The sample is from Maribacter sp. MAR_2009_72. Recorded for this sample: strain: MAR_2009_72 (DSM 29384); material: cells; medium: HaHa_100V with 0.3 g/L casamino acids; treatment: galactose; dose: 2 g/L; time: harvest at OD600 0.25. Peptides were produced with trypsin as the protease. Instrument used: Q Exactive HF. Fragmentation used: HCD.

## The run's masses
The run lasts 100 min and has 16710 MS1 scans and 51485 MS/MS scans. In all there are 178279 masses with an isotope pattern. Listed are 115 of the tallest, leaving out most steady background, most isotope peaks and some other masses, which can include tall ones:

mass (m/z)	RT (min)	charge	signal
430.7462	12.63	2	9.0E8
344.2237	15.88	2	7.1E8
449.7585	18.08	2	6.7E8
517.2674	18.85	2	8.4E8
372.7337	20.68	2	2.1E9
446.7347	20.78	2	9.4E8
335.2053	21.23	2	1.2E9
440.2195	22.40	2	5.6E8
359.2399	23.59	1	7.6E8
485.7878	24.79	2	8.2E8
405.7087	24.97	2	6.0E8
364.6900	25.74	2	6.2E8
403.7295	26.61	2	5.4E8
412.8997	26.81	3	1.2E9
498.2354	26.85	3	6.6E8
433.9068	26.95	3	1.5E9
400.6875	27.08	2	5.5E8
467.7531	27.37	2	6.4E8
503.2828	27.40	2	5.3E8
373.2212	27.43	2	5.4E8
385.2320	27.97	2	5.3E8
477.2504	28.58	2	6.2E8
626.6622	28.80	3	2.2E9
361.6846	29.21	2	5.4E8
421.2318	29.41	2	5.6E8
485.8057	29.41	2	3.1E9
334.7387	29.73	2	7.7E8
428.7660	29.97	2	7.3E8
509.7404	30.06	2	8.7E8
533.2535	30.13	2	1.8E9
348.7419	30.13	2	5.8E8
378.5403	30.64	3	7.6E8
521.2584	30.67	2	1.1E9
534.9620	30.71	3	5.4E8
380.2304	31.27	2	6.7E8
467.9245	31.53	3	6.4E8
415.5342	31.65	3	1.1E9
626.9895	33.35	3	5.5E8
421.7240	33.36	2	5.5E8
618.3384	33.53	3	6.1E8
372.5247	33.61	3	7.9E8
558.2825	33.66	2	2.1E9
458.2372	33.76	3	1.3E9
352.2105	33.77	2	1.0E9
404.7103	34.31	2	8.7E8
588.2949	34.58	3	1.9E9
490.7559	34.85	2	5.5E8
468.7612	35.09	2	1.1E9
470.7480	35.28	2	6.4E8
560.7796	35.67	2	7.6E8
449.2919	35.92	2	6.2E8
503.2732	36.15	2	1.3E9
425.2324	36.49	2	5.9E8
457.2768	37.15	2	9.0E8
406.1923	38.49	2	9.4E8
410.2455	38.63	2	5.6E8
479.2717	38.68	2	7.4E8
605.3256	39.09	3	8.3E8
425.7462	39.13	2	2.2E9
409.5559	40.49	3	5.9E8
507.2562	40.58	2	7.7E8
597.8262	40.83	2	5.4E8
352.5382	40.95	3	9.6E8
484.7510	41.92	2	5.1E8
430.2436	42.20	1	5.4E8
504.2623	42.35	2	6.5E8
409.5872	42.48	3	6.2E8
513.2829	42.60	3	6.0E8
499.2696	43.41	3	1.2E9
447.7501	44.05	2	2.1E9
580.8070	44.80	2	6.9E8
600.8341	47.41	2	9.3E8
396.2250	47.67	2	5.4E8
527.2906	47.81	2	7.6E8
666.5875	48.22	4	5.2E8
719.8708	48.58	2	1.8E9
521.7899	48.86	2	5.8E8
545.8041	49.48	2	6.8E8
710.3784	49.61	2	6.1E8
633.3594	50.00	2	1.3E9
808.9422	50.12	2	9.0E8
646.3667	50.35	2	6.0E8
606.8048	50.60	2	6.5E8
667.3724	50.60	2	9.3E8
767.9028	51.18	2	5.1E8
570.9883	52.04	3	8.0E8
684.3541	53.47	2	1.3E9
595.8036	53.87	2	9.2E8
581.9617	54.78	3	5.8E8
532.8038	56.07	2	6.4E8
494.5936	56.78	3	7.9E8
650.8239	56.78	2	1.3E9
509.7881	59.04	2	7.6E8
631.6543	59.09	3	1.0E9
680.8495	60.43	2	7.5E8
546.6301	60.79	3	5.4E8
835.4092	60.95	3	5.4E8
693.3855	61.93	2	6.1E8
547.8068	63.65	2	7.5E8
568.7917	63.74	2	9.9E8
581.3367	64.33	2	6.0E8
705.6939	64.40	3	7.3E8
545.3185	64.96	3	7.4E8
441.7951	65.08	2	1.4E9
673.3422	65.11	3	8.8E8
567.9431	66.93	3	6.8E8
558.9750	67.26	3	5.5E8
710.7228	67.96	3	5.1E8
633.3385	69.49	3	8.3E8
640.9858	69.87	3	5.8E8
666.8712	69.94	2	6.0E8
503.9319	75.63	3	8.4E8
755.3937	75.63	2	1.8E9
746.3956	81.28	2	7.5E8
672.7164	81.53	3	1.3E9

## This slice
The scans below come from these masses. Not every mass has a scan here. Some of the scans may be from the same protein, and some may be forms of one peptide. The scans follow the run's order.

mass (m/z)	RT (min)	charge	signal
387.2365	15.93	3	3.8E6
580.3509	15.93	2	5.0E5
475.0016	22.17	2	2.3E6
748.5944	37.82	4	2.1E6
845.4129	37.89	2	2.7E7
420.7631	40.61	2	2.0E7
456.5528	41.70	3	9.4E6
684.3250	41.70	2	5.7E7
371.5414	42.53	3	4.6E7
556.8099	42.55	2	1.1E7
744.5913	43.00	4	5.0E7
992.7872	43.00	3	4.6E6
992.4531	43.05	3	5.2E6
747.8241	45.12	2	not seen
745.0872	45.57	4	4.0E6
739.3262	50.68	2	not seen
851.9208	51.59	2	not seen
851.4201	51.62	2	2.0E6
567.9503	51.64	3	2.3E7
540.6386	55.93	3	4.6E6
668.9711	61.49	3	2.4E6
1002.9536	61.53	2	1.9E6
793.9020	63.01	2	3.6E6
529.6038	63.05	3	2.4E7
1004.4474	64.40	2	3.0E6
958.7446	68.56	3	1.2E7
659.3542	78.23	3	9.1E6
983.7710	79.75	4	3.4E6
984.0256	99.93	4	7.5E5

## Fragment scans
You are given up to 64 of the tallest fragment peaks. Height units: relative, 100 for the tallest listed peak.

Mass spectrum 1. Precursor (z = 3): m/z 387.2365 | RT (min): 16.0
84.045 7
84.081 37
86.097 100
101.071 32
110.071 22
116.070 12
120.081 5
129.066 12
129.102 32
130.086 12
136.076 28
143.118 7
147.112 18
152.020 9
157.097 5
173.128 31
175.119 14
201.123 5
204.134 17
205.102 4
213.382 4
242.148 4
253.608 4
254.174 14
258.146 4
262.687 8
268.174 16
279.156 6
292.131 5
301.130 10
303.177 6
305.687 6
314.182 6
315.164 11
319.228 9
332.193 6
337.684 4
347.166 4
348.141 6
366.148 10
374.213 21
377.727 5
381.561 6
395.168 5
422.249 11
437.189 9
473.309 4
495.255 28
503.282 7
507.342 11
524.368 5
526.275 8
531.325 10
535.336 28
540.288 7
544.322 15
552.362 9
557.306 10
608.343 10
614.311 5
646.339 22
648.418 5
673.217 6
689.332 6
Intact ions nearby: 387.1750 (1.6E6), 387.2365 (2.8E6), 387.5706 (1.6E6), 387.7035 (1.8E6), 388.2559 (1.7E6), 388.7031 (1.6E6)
Match: KRPGLIYQGK (99%)
Peak identities: 86.097: L/I immonium, 84.081: K-NH3 immonium, 101.071: Q immonium, 129.102: y1-H2O, 495.255: y4, 535.336: b5-NH3, 136.076: Y immonium, 147.112: y1, 204.134: y2, 268.174: b2-NH3, 130.086: y1-NH3, 422.249: b4-NH3, 315.164: y3-NH3, 608.343: y5, 552.362: b5, 84.045: Q-NH3 immonium, 332.193: y3, 314.182: y3-H2O, 381.561: precursor-NH3+++, 524.368: a5, 648.418: b6-NH3

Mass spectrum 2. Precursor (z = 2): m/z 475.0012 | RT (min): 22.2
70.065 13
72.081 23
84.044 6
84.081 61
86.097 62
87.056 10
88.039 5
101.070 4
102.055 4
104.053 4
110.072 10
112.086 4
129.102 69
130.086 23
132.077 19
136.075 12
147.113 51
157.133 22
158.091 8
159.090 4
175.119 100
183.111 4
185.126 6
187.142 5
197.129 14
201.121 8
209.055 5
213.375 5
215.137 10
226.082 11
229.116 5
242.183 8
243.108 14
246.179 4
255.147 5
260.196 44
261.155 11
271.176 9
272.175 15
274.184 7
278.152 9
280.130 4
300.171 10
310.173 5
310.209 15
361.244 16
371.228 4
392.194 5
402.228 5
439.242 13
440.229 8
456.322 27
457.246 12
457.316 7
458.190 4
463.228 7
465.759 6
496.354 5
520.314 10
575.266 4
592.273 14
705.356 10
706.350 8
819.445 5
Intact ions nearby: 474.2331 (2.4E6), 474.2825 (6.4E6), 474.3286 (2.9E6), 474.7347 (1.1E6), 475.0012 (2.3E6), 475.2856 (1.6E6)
Match: none found

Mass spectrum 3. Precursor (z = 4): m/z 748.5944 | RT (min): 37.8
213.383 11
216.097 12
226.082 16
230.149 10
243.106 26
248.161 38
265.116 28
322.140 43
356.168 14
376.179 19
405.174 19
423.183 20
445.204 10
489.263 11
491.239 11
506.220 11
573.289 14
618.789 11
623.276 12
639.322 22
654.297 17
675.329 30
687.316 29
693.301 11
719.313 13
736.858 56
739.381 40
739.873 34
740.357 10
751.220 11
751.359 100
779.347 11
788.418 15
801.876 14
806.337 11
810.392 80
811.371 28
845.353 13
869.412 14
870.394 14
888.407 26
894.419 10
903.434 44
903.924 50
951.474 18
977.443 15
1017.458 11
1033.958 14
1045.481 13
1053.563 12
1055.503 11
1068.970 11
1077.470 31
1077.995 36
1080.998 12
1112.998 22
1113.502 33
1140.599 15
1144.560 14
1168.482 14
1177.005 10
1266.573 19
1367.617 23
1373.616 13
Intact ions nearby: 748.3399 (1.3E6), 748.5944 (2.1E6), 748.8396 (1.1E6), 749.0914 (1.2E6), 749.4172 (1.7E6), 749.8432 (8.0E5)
Match: TGYTTNQASNM[Oxidation]WFVNDKQHPYNETK isolated at M+1 (95%)
Peak identities: 751.359: y6, 810.392: y13++, 736.858: y12++, 903.434: y14++, 322.140: b3, 248.161: y2, 1113.502: y18++ isotope, 1077.470: y17++, 687.316: y11++, 265.116: int YT, 888.407: y7, 243.106: int NQ, 1112.998: y18++, 423.183: b4, 405.174: b4-H2O, 376.179: y6++, 654.297: y5, 801.876: y13-NH3++, 1033.958: y16++, 1144.560: y9, 870.394: y7-H2O, 1373.616: y11, 1045.481: y17-CH4SO++, 216.097: int TN, 1080.998: y18-CH4SO++, 1068.970: y17-NH3++, 506.220: b5-H2O, 491.239: y4, 1177.005: y19++, 894.419: y14-H2O++, 230.149: y2-H2O

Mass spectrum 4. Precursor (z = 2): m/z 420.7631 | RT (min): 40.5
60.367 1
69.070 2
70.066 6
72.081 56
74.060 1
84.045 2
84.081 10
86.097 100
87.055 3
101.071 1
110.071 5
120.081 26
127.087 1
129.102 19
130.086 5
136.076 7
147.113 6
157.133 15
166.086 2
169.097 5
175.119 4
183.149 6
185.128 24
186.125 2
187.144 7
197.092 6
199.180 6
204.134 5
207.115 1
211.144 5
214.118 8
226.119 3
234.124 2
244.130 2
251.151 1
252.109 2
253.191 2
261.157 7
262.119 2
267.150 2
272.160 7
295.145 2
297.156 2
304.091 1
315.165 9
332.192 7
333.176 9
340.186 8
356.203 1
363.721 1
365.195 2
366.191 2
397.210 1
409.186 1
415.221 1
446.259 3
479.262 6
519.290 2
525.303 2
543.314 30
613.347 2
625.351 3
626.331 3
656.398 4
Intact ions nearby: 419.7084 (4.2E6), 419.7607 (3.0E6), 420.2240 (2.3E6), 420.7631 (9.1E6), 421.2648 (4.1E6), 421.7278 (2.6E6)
Match: LAIPIEGK (99%)
Peak identities: 86.097: L/I immonium, 543.314: y5, 185.128: b2, 129.102: y1-H2O, 157.133: a2, 84.081: K-NH3 immonium, 315.165: y3-H2O, 333.176: y3, 340.186: int PIE, 272.160: y5++, 70.066: P immonium, 183.149: int IP-CO, 147.113: y1, 130.086: y1-NH3, 204.134: y2, 211.144: int IP, 656.398: y6, 446.259: y4, 186.125: y2-H2O, 525.303: y5-H2O, 84.045: E-H2O immonium, 397.210: int PIEG

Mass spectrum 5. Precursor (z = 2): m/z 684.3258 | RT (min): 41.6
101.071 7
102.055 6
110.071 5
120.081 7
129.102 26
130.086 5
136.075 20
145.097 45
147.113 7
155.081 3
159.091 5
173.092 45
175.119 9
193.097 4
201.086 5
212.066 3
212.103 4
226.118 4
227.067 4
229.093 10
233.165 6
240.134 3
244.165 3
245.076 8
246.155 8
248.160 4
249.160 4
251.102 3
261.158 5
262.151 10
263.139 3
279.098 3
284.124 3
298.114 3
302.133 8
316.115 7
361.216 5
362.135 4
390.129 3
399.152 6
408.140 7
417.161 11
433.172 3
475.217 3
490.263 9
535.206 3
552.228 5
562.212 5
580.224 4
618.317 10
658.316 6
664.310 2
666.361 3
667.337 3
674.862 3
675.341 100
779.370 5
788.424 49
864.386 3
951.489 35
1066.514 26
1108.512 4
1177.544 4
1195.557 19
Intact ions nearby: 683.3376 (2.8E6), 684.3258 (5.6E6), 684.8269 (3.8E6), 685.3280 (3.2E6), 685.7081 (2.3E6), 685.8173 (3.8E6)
Match: TAEDYLGQEVSR (99%)
Peak identities: 675.341: y6, 788.424: y7, 145.097: a2, 173.092: b2, 951.489: y8, 1066.514: y9, 136.075: Y immonium, 1195.557: y10, 417.161: b4, 262.151: y2, 618.317: y5, 175.119: y1, 490.263: y4, 245.076: int ED, 302.133: b3, 316.115: int AED, 408.140: int EDY, 101.071: Q immonium, 102.055: E immonium, 658.316: y6-NH3, 399.152: b4-H2O, 201.086: int AE, 361.216: y3, 562.212: b5-H2O, 552.228: a5, 580.224: b5, 1177.544: y10-H2O, 227.067: int ED-H2O, 390.129: int EDY-H2O, 279.098: int DY, 251.102: int DY-CO, 284.124: b3-H2O, 155.081: b2-H2O

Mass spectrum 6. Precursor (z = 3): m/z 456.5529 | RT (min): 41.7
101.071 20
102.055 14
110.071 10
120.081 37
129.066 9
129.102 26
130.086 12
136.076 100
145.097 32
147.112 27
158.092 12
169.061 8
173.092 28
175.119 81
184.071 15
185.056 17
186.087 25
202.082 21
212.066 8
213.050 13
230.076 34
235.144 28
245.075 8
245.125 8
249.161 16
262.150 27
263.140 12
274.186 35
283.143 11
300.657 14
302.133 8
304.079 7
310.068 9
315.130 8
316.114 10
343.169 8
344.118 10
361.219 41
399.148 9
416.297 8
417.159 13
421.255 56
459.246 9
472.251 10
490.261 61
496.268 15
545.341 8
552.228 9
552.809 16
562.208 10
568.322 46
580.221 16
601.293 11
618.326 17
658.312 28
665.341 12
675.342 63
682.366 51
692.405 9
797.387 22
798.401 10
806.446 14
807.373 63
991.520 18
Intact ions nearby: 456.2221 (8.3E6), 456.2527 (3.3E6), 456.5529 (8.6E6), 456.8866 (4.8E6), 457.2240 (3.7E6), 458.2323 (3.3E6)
The same neutral mass as scan 5, in a different charge state and at about the same time. Recurring here: scan 5's b4, b5, y1, y2, y3, y4, y5 and y6.
Match: TAEDYLGQEVSR (99%)
Peak identities: 136.076: Y immonium, 175.119: y1, 675.342: y6, 490.261: y4, 361.219: y3, 145.097: a2, 658.312: y6-NH3, 173.092: b2, 262.150: y2, 186.087: int GQ, 101.071: Q immonium, 618.326: y5, 580.221: b5, 102.055: E immonium, 300.657: y5-H2O++, 417.159: b4, 158.092: y1-NH3, 601.293: y5-NH3, 472.251: y4-H2O, 562.208: b5-H2O, 316.114: int AED, 552.228: a5, 399.148: b4-H2O, 315.130: int GQE, 245.075: int ED, 302.133: b3, 245.125: y2-NH3

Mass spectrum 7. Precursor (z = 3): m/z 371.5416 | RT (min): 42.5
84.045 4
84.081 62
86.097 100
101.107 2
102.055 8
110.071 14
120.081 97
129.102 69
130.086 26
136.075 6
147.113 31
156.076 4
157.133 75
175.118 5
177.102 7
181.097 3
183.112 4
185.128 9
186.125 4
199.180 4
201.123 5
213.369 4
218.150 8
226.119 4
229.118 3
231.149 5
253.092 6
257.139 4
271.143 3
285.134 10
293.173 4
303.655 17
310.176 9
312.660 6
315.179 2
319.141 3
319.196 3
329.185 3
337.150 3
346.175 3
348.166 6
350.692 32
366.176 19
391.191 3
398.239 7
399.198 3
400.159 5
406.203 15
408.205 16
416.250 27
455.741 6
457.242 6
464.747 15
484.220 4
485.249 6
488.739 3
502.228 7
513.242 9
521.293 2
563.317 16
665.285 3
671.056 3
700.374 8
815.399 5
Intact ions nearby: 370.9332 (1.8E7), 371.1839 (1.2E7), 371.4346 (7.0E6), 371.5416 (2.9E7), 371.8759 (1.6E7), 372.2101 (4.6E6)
Match: AILDHFPTAK (99%)
Peak identities: 86.097: L/I immonium, 120.081: F immonium, 157.133: a2, 129.102: y1-H2O, 84.081: K-NH3 immonium, 350.692: y6++, 147.113: y1, 416.250: y4, 130.086: y1-NH3, 366.176: int LDH, 408.205: y7++, 563.317: y5, 464.747: y8++, 110.071: H immonium, 285.134: int HF, 185.128: b2, 513.242: int LDHF, 700.374: y6, 218.150: y2, 398.239: y4-H2O, 253.092: int DH, 455.741: y8-H2O++, 400.159: int DHF, 815.399: y7, 201.123: y2-NH3, 257.139: int HF-CO, 229.118: int LD, 319.196: y3, 399.198: y7-H2O++, 346.175: int FPT, 521.293: y9++, 101.107: K immonium

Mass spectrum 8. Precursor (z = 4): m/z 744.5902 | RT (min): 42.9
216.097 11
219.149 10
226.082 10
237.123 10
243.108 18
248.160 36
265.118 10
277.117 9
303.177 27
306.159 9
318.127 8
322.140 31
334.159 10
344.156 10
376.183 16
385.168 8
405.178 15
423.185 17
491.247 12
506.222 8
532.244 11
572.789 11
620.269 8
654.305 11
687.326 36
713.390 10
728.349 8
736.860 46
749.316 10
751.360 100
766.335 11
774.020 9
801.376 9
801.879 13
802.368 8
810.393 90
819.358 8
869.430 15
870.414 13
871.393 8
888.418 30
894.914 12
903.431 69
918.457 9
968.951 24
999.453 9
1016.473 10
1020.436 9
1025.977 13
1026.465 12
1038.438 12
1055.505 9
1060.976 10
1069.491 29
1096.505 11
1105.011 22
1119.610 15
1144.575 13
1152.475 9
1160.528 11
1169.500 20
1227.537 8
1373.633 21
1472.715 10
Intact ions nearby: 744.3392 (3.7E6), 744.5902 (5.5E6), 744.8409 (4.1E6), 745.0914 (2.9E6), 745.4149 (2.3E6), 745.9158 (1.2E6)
Match: TGYTTNQASNMWFVNDKQHPYNETK isolated at M+1 (99%)
Peak identities: 751.360: y6, 810.393: y13++, 903.431: y14++, 736.860: y12++, 687.326: y11++, 248.160: y2, 322.140: b3, 888.418: y7, 1069.491: y17++, 968.951: y15++, 1105.011: y18++, 1373.633: y11, 1169.500: b11, 243.108: int NQ, 423.185: b4, 376.183: y6++, 405.178: b4-H2O, 1025.977: y16++, 1144.575: y9, 801.879: y13-NH3++, 870.414: y7-H2O, 491.247: y4, 894.914: y14-NH3++, 1038.438: b10, 216.097: int TN, 1160.528: y19-NH3++, 572.789: y9++, 1096.505: y18-NH3++, 766.335: b7, 654.305: y5, 265.118: int YT, 1060.976: y17-NH3++, 237.123: y4-H2O++, 1472.715: y12, 1016.473: y8, 749.316: b7-NH3, 344.156: int TNQ, 1152.475: b11-NH3, 999.453: y8-NH3, 1020.436: b10-H2O, 801.376: y13-H2O++, 318.127: int MW, 620.269: b6-H2O, 871.393: y7-NH3, 728.349: y12-NH3++, 506.222: b5-H2O, 819.358: b8-H2O

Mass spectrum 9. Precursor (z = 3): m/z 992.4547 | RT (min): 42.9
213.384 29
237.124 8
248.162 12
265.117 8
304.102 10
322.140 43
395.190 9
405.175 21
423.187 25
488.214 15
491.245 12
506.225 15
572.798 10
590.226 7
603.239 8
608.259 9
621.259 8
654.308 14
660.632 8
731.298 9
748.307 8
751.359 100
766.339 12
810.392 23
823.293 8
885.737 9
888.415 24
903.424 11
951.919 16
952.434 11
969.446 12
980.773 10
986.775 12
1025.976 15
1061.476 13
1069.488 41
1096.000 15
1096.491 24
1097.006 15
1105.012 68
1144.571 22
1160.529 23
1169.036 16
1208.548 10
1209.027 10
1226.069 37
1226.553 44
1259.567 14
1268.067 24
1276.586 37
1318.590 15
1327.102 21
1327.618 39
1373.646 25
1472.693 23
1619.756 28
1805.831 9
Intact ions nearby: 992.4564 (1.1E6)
Match: TGYTTNQASNMWFVNDKQHPYNETK isolated at M+1 (99%)
Peak identities: 751.359: y6, 1105.012: y18++, 322.140: b3, 1069.488: y17++, 1226.069: y20++, 1276.586: y21++, 1619.756: y13, 423.187: b4, 1373.646: y11, 888.415: y7, 1268.067: y21-NH3++, 1096.491: y18-NH3++, 1472.693: y12, 1160.529: y19-NH3++, 810.392: y13++, 1144.571: y9, 1327.102: y22++, 405.175: b4-H2O, 1169.036: y19++, 1318.590: y22-NH3++, 506.225: b5-H2O, 1025.976: y16++, 1096.000: y18-H2O++, 654.308: y5, 248.162: y2, 766.339: b7, 491.245: y4, 903.424: y14++, 572.798: y9++, 1805.831: y14, 395.190: a4, 237.124: y4-H2O++, 265.117: int YT, 621.259: b6-NH3

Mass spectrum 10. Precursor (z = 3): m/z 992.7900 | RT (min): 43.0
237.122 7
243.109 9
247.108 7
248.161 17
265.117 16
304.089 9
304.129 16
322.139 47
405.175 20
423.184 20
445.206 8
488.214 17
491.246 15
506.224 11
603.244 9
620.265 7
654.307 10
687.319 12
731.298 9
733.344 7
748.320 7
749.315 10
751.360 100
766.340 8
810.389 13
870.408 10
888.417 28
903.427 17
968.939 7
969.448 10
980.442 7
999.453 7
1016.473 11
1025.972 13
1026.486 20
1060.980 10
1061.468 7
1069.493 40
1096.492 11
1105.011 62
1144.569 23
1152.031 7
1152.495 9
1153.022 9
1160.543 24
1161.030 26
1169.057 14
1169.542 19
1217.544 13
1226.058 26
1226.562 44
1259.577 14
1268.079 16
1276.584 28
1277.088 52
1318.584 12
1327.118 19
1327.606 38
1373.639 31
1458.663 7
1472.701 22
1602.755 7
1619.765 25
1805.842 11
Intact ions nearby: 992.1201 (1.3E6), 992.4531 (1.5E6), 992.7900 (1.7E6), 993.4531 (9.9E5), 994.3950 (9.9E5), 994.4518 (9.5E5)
Match: TGYTTNQASNMWFVNDKQHPYNETK isolated at M+2 (99%)
Peak identities: 751.360: y6, 1105.011: y18++, 1277.088: y21++ isotope, 322.139: b3, 1226.562: y20++ isotope, 1069.493: y17++, 1373.639: y11, 888.417: y7, 1276.584: y21++, 1161.030: b20++, 1226.058: y20++, 1619.765: y13, 1160.543: y19-NH3++, 1144.569: y9, 1472.701: y12, 423.184: b4, 405.175: b4-H2O, 1327.118: y22++, 903.427: y14++, 248.161: y2, 304.129: b3-H2O, 265.117: int YT, 1268.079: y21-NH3++, 491.246: y4, 1169.057: y19++, 1259.577: y10, 810.389: y13++, 1217.544: y20-NH3++, 1025.972: y16++, 1318.584: y22-NH3++, 687.319: y11++, 1805.842: y14, 506.224: b5-H2O, 1016.473: y8, 1096.492: y18-NH3++, 749.315: b7-NH3, 969.448: y15++ isotope, 654.307: y5, 1060.980: y17-NH3++, 870.408: y7-H2O, 243.109: int NQ, 1152.495: b20-NH3++, 766.340: b7, 237.122: y4-H2O++, 733.344: y6-H2O, 1152.031: b20-H2O++, 968.939: y15++, 999.453: y8-NH3, 748.320: b7-H2O, 247.108: int YT-H2O, 1602.755: y13-NH3, 620.265: b6-H2O

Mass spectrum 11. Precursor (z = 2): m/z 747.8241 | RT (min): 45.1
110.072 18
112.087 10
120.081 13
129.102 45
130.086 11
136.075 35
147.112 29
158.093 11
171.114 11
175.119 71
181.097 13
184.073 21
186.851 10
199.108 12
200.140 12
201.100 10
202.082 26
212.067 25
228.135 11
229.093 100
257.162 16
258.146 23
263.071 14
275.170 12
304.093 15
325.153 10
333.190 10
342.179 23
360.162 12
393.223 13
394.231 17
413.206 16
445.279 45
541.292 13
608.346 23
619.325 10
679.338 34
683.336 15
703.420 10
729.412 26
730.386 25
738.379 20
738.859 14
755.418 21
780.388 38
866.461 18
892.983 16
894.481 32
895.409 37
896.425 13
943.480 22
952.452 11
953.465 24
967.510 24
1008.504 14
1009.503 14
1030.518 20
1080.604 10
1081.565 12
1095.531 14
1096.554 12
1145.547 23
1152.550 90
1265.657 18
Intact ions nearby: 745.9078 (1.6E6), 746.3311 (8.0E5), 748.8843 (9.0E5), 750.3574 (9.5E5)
Match: SNM[Oxidation]DSGMFYGIQK isolated at M+1 (99%)
Peak identities: 445.279: y4, 129.102: y1-H2O, 136.075: Y immonium, 147.112: y1, 202.082: b2, 258.146: y2-NH3, 608.346: y5, 1145.547: y10, 943.480: y8, 755.418: y6, 184.073: b2-H2O, 738.379: y6-NH3, 1030.518: y9, 257.162: y2-H2O, 120.081: F immonium, 275.170: y2, 130.086: y1-NH3

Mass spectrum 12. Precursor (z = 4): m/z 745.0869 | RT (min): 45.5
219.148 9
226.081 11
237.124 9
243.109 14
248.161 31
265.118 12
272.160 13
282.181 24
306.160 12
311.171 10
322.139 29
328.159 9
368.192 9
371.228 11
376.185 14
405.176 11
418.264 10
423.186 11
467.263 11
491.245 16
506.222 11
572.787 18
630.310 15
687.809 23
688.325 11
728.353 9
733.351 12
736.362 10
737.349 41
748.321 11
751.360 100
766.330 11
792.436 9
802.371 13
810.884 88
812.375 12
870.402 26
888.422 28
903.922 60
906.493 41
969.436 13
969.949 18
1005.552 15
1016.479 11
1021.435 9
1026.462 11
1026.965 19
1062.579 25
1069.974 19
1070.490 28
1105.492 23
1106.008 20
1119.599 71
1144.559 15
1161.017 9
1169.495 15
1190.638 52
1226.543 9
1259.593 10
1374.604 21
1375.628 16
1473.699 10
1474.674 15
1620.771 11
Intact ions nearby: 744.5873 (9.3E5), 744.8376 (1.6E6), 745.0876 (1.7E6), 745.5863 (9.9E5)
Match: TGYTTNQASNMWFVN[Deamidated]DKQHPYNETK isolated at M+2 (90%)
Peak identities: 751.360: y6, 810.884: y13++, 903.922: y14++, 737.349: y12++, 248.161: y2, 322.139: b3, 888.422: y7, 870.402: y7-H2O, 1105.492: y18++, 687.809: y11++, 1374.604: y11, 1026.965: y16++ isotope, 1069.974: y17++, 572.787: y9++, 491.245: y4, 1144.559: y9, 1169.495: b11, 630.310: y10++, 376.185: y6++, 243.109: int NQ, 802.371: y13-NH3++, 969.436: y15++, 733.351: y6-H2O, 265.118: int YT, 423.186: b4, 1016.479: y8, 766.330: b7, 405.176: b4-H2O, 506.222: b5-H2O, 1026.462: y16++, 748.321: b7-H2O, 1620.771: y13, 1473.699: y12, 1259.593: y10, 1021.435: b10-NH3, 1226.543: y20++, 728.353: y12-H2O++, 1161.017: y19-NH3++, 237.124: y4-H2O++

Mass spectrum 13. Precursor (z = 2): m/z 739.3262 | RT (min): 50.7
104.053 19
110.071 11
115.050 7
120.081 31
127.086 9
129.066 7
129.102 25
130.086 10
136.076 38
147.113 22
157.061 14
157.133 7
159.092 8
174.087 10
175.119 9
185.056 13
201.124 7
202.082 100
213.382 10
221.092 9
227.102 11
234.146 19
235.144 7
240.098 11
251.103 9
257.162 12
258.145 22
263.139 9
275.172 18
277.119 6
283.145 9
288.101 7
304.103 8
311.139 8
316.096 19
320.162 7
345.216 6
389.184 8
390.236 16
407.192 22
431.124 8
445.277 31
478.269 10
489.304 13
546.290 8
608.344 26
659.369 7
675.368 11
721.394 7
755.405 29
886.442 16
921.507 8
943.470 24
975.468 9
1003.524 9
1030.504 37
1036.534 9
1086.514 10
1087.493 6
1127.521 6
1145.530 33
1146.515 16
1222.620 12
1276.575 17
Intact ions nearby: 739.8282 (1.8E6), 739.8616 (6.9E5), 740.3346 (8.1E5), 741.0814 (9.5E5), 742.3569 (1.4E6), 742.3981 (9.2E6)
Match: SNMDSGMFYGIQK (99%)
Peak identities: 202.082: b2, 136.076: Y immonium, 1030.504: y9, 1145.530: y10, 120.081: F immonium, 445.277: y4, 755.405: y6, 608.344: y5, 129.102: y1-H2O, 943.470: y8, 147.113: y1, 258.145: y2-NH3, 316.096: b3-NH3, 104.053: M immonium, 275.172: y2, 1276.575: y11, 886.442: y7, 185.056: b2-NH3, 257.162: y2-H2O, 130.086: y1-NH3, 174.087: a2, 283.145: int FY-CO, 221.092: int YG, 431.124: b4-NH3, 311.139: int FY, 1127.521: y10-H2O

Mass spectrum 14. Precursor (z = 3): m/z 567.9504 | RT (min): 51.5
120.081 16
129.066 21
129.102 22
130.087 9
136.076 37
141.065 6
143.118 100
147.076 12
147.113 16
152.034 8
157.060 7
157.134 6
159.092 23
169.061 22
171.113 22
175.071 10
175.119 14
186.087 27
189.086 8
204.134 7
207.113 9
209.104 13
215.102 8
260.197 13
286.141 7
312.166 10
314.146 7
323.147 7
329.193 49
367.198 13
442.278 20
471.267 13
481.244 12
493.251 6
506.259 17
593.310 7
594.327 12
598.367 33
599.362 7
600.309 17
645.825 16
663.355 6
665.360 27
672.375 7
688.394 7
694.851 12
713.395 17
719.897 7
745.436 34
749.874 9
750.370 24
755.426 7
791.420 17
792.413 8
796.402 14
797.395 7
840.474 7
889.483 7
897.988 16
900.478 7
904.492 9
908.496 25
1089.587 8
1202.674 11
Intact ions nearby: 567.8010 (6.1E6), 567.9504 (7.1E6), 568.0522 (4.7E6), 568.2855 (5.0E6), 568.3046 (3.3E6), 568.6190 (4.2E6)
Match: GQQLDDHYFGVIPGR (99%)
Peak identities: 329.193: y3, 136.076: Y immonium, 745.436: y7, 598.367: y6, 186.087: b2, 908.496: y8, 750.370: y13-NH3++, 169.061: b2-NH3, 442.278: y4, 506.259: y13+++, 120.081: F immonium, 175.119: y1, 694.851: y12++, 312.166: y3-NH3, 749.874: y13-H2O++, 314.146: b3

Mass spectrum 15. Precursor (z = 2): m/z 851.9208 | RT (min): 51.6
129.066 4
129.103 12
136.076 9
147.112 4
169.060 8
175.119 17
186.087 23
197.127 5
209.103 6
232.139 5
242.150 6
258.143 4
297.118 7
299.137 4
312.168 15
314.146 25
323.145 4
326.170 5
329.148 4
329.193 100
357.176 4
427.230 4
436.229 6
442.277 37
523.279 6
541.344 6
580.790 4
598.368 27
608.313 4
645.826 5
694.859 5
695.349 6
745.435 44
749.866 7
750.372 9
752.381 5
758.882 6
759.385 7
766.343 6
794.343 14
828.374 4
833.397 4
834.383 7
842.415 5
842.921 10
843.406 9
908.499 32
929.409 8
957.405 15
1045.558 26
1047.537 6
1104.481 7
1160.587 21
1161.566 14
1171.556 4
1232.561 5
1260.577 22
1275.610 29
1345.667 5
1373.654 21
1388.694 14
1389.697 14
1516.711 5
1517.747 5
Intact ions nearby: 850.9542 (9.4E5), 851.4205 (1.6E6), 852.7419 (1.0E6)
Match: GQQLDDHYFGVIPGR isolated at M+1 (99%)
Peak identities: 329.193: y3, 745.435: y7, 442.277: y4, 908.499: y8, 1275.610: y11, 598.368: y6, 1045.558: y9, 314.146: b3, 186.087: b2, 1373.654: b12, 1160.587: y10, 175.119: y1, 957.405: b8, 312.168: y3-NH3, 1389.697: y12 isotope, 1388.694: y12, 794.343: b7, 842.921: precursor-H2O++ isotope, 750.372: y13-NH3++, 136.076: Y immonium, 169.060: b2-NH3, 929.409: a8, 759.385: y13++ isotope, 1104.481: b9, 297.118: b3-NH3, 523.279: y9++, 242.150: int QL, 541.344: y5, 758.882: y13++, 694.859: y12++, 842.415: precursor-H2O++, 232.139: y2, 427.230: b4, 357.176: int QLD

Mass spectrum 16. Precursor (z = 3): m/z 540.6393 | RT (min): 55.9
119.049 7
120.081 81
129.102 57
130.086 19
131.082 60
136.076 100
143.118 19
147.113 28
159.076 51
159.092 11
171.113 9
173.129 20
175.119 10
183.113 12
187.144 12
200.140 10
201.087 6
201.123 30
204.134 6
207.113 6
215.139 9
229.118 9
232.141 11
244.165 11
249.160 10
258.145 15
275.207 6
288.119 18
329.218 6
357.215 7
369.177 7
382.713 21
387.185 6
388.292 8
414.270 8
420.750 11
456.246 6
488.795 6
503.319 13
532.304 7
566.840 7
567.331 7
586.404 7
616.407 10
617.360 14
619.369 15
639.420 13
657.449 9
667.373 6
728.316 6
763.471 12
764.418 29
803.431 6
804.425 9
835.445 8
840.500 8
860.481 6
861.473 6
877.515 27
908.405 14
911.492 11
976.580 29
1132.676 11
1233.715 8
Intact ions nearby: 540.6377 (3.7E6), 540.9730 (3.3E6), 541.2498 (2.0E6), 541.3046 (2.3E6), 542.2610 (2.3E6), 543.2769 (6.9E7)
Match: SAEVTGVVNFIDLKK (99%)
Peak identities: 120.081: F immonium, 131.082: a2, 129.102: y1-H2O, 159.076: b2, 201.123: int VT, 976.580: y8, 147.113: y1, 877.515: y7, 173.129: int VT-CO, 130.086: y1-NH3, 288.119: b3, 258.145: int VTG, 617.360: y11++, 503.319: y4, 763.471: y6, 183.113: int VT-H2O, 1132.676: y10, 616.407: y5, 229.118: int EV, 388.292: y3, 1233.715: y11, 357.215: int DLK, 566.840: y10++, 369.177: b4-H2O, 275.207: y2, 201.087: int AE, 387.185: b4, 488.795: y8++, 860.481: y7-NH3

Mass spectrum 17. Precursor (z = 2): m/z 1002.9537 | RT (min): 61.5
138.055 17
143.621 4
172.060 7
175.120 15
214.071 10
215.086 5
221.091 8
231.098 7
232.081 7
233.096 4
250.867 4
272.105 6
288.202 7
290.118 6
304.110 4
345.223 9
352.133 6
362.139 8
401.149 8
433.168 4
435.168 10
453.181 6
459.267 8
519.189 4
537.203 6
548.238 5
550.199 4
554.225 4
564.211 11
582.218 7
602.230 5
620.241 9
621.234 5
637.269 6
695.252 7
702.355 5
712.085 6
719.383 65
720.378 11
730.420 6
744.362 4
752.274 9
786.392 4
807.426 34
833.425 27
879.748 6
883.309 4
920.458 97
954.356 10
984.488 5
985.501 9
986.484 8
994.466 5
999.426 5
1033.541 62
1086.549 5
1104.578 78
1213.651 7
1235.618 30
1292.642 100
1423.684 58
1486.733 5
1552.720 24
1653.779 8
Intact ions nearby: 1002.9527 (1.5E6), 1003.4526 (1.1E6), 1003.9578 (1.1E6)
Match: YGMTEMGMAISNPYNGIR (99%)
Peak identities: 1292.642: y12, 920.458: y8, 1104.578: y10, 719.383: y6, 1033.541: y9, 1423.684: y13, 1235.618: y11, 833.425: y7, 1552.720: y14, 175.120: y1, 564.211: b5-H2O, 954.356: b9-H2O, 435.168: b4-H2O, 752.274: b7-H2O, 345.223: y3, 459.267: y4, 1653.779: y15, 221.091: b2, 362.139: int MTE, 582.218: b5, 288.202: y2, 231.098: int TE, 695.252: b6-H2O, 352.133: b3, 453.181: b4, 272.105: int GMT-H2O, 290.118: int GMT, 702.355: y6-NH3, 215.086: int MT-H2O, 233.096: int MT, 883.309: b8-H2O, 554.225: a5

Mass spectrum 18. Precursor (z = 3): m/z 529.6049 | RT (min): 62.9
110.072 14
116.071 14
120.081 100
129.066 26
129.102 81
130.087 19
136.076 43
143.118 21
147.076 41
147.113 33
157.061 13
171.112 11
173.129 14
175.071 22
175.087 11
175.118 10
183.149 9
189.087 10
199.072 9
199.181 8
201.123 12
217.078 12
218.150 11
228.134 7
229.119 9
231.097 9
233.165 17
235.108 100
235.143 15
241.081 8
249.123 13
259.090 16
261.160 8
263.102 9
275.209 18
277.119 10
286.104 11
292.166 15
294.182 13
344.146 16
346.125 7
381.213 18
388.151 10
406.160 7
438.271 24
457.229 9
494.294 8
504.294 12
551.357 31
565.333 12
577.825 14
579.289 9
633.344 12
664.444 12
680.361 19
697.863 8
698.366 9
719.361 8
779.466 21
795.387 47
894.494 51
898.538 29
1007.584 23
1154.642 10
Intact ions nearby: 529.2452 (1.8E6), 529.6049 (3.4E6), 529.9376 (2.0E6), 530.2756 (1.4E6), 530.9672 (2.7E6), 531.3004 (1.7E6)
Match: SSEEFIDDILYKK (99%)
Peak identities: 120.081: F immonium, 129.102: y1-H2O, 894.494: y7, 136.076: Y immonium, 147.076: a2, 147.113: y1, 551.357: y4, 438.271: y3, 1007.584: y8, 175.071: b2, 779.466: y6, 130.087: y1-NH3, 275.209: y2, 233.165: int FI-CO, 344.146: int IDD, 292.166: int YK, 577.825: y9++, 157.061: b2-H2O, 249.123: int EF-CO, 201.123: int ID-CO, 664.444: y5, 504.294: y8++, 633.344: y10-H2O++, 286.104: b3-H2O, 277.119: int EF, 1154.642: y9, 388.151: int EEF-H2O, 229.119: int ID, 698.366: y11-NH3++, 457.229: int IDDI, 697.863: y11-H2O++, 261.160: int FI, 346.125: int SEE, 406.160: int EEF

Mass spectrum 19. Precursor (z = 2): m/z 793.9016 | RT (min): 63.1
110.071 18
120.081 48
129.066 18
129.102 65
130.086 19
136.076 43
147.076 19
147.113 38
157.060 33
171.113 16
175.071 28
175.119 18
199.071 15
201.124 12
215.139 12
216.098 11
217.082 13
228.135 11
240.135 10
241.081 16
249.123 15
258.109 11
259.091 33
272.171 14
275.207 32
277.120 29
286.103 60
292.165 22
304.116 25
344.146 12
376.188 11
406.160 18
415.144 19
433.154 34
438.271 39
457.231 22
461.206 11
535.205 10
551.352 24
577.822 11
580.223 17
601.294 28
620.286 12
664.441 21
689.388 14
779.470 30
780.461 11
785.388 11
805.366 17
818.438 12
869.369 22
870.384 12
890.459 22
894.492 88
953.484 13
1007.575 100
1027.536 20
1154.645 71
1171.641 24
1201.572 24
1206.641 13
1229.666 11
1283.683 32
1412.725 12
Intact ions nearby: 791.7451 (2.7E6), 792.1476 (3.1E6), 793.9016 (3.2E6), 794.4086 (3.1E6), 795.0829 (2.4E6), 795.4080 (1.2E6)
The same neutral mass as scan 18, in a different charge state and at about the same time. The peaks in common include that scan's y3, y4, y5, y6, y7, y8, y9 and y9++.
Match: SSEEFIDDILYKK (99%)
Peak identities: 1007.575: y8, 894.492: y7, 1154.645: y9, 129.102: y1-H2O, 286.103: b3-H2O, 120.081: F immonium, 136.076: Y immonium, 438.271: y3, 147.113: y1, 433.154: b4, 259.091: int EE, 157.060: b2-H2O, 1283.683: y10, 275.207: y2, 779.470: y6, 277.120: int EF, 175.071: b2, 304.116: b3, 551.352: y4, 292.165: int YK, 457.231: int IDDI, 664.441: y5, 415.144: b4-H2O, 147.076: a2, 130.086: y1-NH3, 406.160: int EEF, 580.223: b5, 241.081: int EE-H2O, 199.071: int SE-H2O, 249.123: int EF-CO, 217.082: int SE, 344.146: int IDD, 1412.725: y11, 577.822: y9++, 376.188: int FID, 785.388: precursor-NH3++

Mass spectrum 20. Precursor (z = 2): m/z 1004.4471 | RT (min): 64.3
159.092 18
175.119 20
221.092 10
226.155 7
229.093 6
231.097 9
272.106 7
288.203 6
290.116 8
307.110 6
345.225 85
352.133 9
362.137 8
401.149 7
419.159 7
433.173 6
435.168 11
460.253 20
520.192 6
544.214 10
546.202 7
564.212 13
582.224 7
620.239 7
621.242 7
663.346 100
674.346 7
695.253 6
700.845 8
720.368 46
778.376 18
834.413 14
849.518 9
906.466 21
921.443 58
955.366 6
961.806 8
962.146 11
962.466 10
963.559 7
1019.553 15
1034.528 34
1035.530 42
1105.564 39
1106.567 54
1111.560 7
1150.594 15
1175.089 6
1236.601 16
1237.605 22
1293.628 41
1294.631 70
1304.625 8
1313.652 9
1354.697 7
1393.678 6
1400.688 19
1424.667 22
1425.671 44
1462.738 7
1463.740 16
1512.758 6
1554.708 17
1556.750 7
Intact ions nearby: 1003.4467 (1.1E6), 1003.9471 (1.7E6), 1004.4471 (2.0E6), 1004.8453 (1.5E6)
Match: YGMTEMGMAISNPYN[Deamidated]GIR isolated at M+2 (55%)
Peak identities: 345.225: y3, 1294.631: y12 isotope, 921.443: y8, 1106.567: y10 isotope, 720.368: y6, 1425.671: y13 isotope, 1035.530: y9 isotope, 1293.628: y12, 1105.564: y10, 1034.528: y9, 1424.667: y13, 1237.605: y11 isotope, 175.119: y1, 460.253: y4, 1236.601: y11, 834.413: y7, 564.212: b5-H2O, 435.168: b4-H2O, 221.092: b2, 352.133: b3, 290.116: int GMT, 362.137: int MTE, 419.159: int GMTE, 582.224: b5, 272.106: int GMT-H2O, 288.203: y2, 433.173: int PYN[Deamidated]G, 695.253: b6-H2O

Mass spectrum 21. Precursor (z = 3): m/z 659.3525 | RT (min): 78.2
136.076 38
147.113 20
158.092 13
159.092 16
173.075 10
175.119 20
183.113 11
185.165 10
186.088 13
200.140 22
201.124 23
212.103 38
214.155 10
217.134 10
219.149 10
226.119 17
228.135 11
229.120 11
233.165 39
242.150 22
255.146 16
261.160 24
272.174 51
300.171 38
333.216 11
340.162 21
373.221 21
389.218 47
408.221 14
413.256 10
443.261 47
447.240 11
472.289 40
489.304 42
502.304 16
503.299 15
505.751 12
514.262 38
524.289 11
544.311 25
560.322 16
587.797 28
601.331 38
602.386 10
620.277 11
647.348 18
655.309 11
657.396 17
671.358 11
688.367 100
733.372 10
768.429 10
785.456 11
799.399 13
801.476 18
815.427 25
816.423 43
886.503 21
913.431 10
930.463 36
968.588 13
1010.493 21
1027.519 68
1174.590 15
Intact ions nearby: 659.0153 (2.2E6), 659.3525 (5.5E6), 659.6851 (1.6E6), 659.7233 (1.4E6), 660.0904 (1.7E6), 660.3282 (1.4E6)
Match: FLQIWIFPNQSEVTPR isolated at M+1 (99%)
Peak identities: 688.367: y6, 1027.519: y9, 272.174: y2, 389.218: b3, 816.423: y7, 472.289: y4, 233.165: a2, 514.262: y9++, 601.331: y5, 212.103: int PN, 300.171: int IW, 930.463: y8, 587.797: y10++, 261.160: b2, 201.124: int VT, 242.150: int LQ, 340.162: int PNQ, 373.221: y3, 1010.493: y9-NH3, 175.119: y1, 159.092: W immonium, 560.322: int IWIF, 502.304: b4, 255.146: y2-NH3, 1174.590: y10, 799.399: y7-NH3, 158.092: y1-NH3, 505.751: y9-NH3++, 671.358: b5-NH3, 229.120: int EV, 183.113: int VT-H2O, 228.135: y4-NH3++, 447.240: int WIF, 655.309: int PNQSEV, 214.155: int LQ-CO, 913.431: y8-NH3, 413.256: int IWI

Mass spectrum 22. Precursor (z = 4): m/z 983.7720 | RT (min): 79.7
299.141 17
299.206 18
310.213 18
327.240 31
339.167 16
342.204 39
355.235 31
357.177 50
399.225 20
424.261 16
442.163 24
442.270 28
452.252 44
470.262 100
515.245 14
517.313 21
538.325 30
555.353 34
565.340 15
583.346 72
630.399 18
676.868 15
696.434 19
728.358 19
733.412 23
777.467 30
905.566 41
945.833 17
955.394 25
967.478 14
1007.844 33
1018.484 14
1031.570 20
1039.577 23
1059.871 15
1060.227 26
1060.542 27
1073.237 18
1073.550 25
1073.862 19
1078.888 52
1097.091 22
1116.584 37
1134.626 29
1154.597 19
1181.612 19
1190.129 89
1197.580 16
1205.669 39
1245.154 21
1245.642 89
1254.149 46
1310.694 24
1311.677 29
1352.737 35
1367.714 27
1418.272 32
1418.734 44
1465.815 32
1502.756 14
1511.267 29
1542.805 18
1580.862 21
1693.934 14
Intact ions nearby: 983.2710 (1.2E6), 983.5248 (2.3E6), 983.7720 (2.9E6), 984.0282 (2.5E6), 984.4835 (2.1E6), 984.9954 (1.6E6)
Match: AGLIDILGGVGETNIQGEDQQKLDLFANDKFIQTLR isolated at M+2 (90%); else AGLIDILGGVGETN[Deamidated]IQGEDQQKLDLFANDKFIQTLR isolated at M+1 (10%)
Peak identities (best match): 470.262: b5, 1245.642: y21-NH3++, 1190.129: y20++, 583.346: b6, 1078.888: y29+++, 1254.149: y21++, 452.252: b5-H2O, 905.566: y7, 1205.669: y10, 342.204: int LID, 1116.584: y30+++, 1352.737: y11, 555.353: a6, 1007.844: y26+++, 1465.815: y12, 355.235: b4, 327.240: a4, 777.467: y6, 1511.267: y26++, 1134.626: y9, 442.270: a5, 1367.714: y23++, 1310.694: b14, 733.412: y12++, 1039.577: y17++, 1097.091: y18++, 1580.862: y13, 1245.154: y21-H2O++, 517.313: y4, 399.225: int GLID, 1181.612: y20-NH3++, 696.434: b7, 630.399: y5, 945.833: y24+++, 676.868: y11++, 565.340: b6-H2O, 1059.871: y28+++, 1502.756: y26-NH3++, 1693.934: y14

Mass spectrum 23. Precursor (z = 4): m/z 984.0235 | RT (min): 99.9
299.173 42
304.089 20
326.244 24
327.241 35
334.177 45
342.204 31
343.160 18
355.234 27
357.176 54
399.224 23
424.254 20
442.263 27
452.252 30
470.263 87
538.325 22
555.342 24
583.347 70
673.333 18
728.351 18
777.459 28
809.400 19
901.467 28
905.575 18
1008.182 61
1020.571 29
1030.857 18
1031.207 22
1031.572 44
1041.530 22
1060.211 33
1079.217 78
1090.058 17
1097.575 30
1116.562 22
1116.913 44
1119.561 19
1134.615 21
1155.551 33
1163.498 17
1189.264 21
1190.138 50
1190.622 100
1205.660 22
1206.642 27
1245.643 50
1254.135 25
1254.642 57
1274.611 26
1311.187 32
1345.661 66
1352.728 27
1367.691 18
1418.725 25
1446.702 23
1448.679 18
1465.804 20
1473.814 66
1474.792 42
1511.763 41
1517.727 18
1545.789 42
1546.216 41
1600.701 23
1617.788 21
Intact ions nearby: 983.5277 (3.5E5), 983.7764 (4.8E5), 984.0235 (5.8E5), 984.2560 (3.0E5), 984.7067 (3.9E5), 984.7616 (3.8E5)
Match: AGLIDILGGVGETNIQGEDQ[Deamidated]QKLDLFANDKFIQTLR isolated at M+2 (45%); else AGLIDILGGVGETNIQGEDQQ[Deamidated]KLDLFANDKFIQTLR isolated at M+2 (40%)
Peak identities (best match): 1190.622: y20++, 470.263: b5, 1079.217: y29+++, 583.347: b6, 1008.182: y26+++, 1254.642: y21++, 1245.643: y21-H2O++, 1031.572: y17-NH3++, 1116.913: y30+++, 299.173: int IQG, 1511.763: y26++, 327.241: a4, 1060.211: y28+++, 1311.187: y22++, 342.204: int LID, 452.252: b5-H2O, 1097.575: y18++, 1020.571: y8, 777.459: y6, 1352.728: y11, 355.234: b4, 1418.725: y24++, 399.224: int GLID, 1205.660: y10, 1134.615: y9, 1465.804: y12, 1119.561: b22++, 343.160: int GVGE, 905.575: y7

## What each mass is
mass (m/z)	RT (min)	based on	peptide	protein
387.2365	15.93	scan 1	KRPGLIYQGK	-
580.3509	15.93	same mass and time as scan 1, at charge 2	KRPGLIYQGK	-
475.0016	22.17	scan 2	no label	-
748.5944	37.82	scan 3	TGYTTNQASNM[Oxidation]WFVNDKQHPYNETK isolated at M+1	-
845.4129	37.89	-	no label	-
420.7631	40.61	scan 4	LAIPIEGK	-
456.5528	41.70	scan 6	TAEDYLGQEVSR	-
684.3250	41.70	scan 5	TAEDYLGQEVSR	-
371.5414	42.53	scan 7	AILDHFPTAK	-
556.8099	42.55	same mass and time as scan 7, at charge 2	AILDHFPTAK	-
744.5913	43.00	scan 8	TGYTTNQASNMWFVNDKQHPYNETK isolated at M+1	-
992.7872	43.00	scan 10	TGYTTNQASNMWFVNDKQHPYNETK isolated at M+2	-
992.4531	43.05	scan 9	TGYTTNQASNMWFVNDKQHPYNETK isolated at M+1	-
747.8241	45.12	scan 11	SNM[Oxidation]DSGMFYGIQK isolated at M+1	Aminotransferase (A0ABY0U0D8)
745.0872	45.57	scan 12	TGYTTNQASNMWFVN[Deamidated]DKQHPYNETK isolated at M+2	-
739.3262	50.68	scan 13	SNMDSGMFYGIQK	Aminotransferase (A0ABY0U0D8)
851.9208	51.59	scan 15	GQQLDDHYFGVIPGR isolated at M+1	-
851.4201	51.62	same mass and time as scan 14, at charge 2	GQQLDDHYFGVIPGR	-
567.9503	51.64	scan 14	GQQLDDHYFGVIPGR	-
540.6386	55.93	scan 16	SAEVTGVVNFIDLKK	-
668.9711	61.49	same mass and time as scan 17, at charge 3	YGMTEMGMAISNPYNGIR	-
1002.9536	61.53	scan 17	YGMTEMGMAISNPYNGIR	-
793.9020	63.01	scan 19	SSEEFIDDILYKK	Aminotransferase (A0ABY0U0D8)
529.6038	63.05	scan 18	SSEEFIDDILYKK	Aminotransferase (A0ABY0U0D8)
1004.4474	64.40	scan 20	YGMTEMGMAISNPYN[Deamidated]GIR isolated at M+2 (uncertain)	-
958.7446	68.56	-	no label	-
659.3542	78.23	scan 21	FLQIWIFPNQSEVTPR isolated at M+1	-
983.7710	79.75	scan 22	AGLIDILGGVGETNIQGEDQQKLDLFANDKFIQTLR isolated at M+2	-
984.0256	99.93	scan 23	AGLIDILGGVGETNIQGEDQ[Deamidated]QKLDLFANDKFIQTLR isolated at M+2 (uncertain)	-

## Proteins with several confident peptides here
- Scans 11, 13, 18 and 19: 2 peptides of Aminotransferase (SAMN05192545_0313, A0ABY0U0D8, Maribacter dokdonensis). These scans cover residues 264-276 and 333-345 of its 382 residues.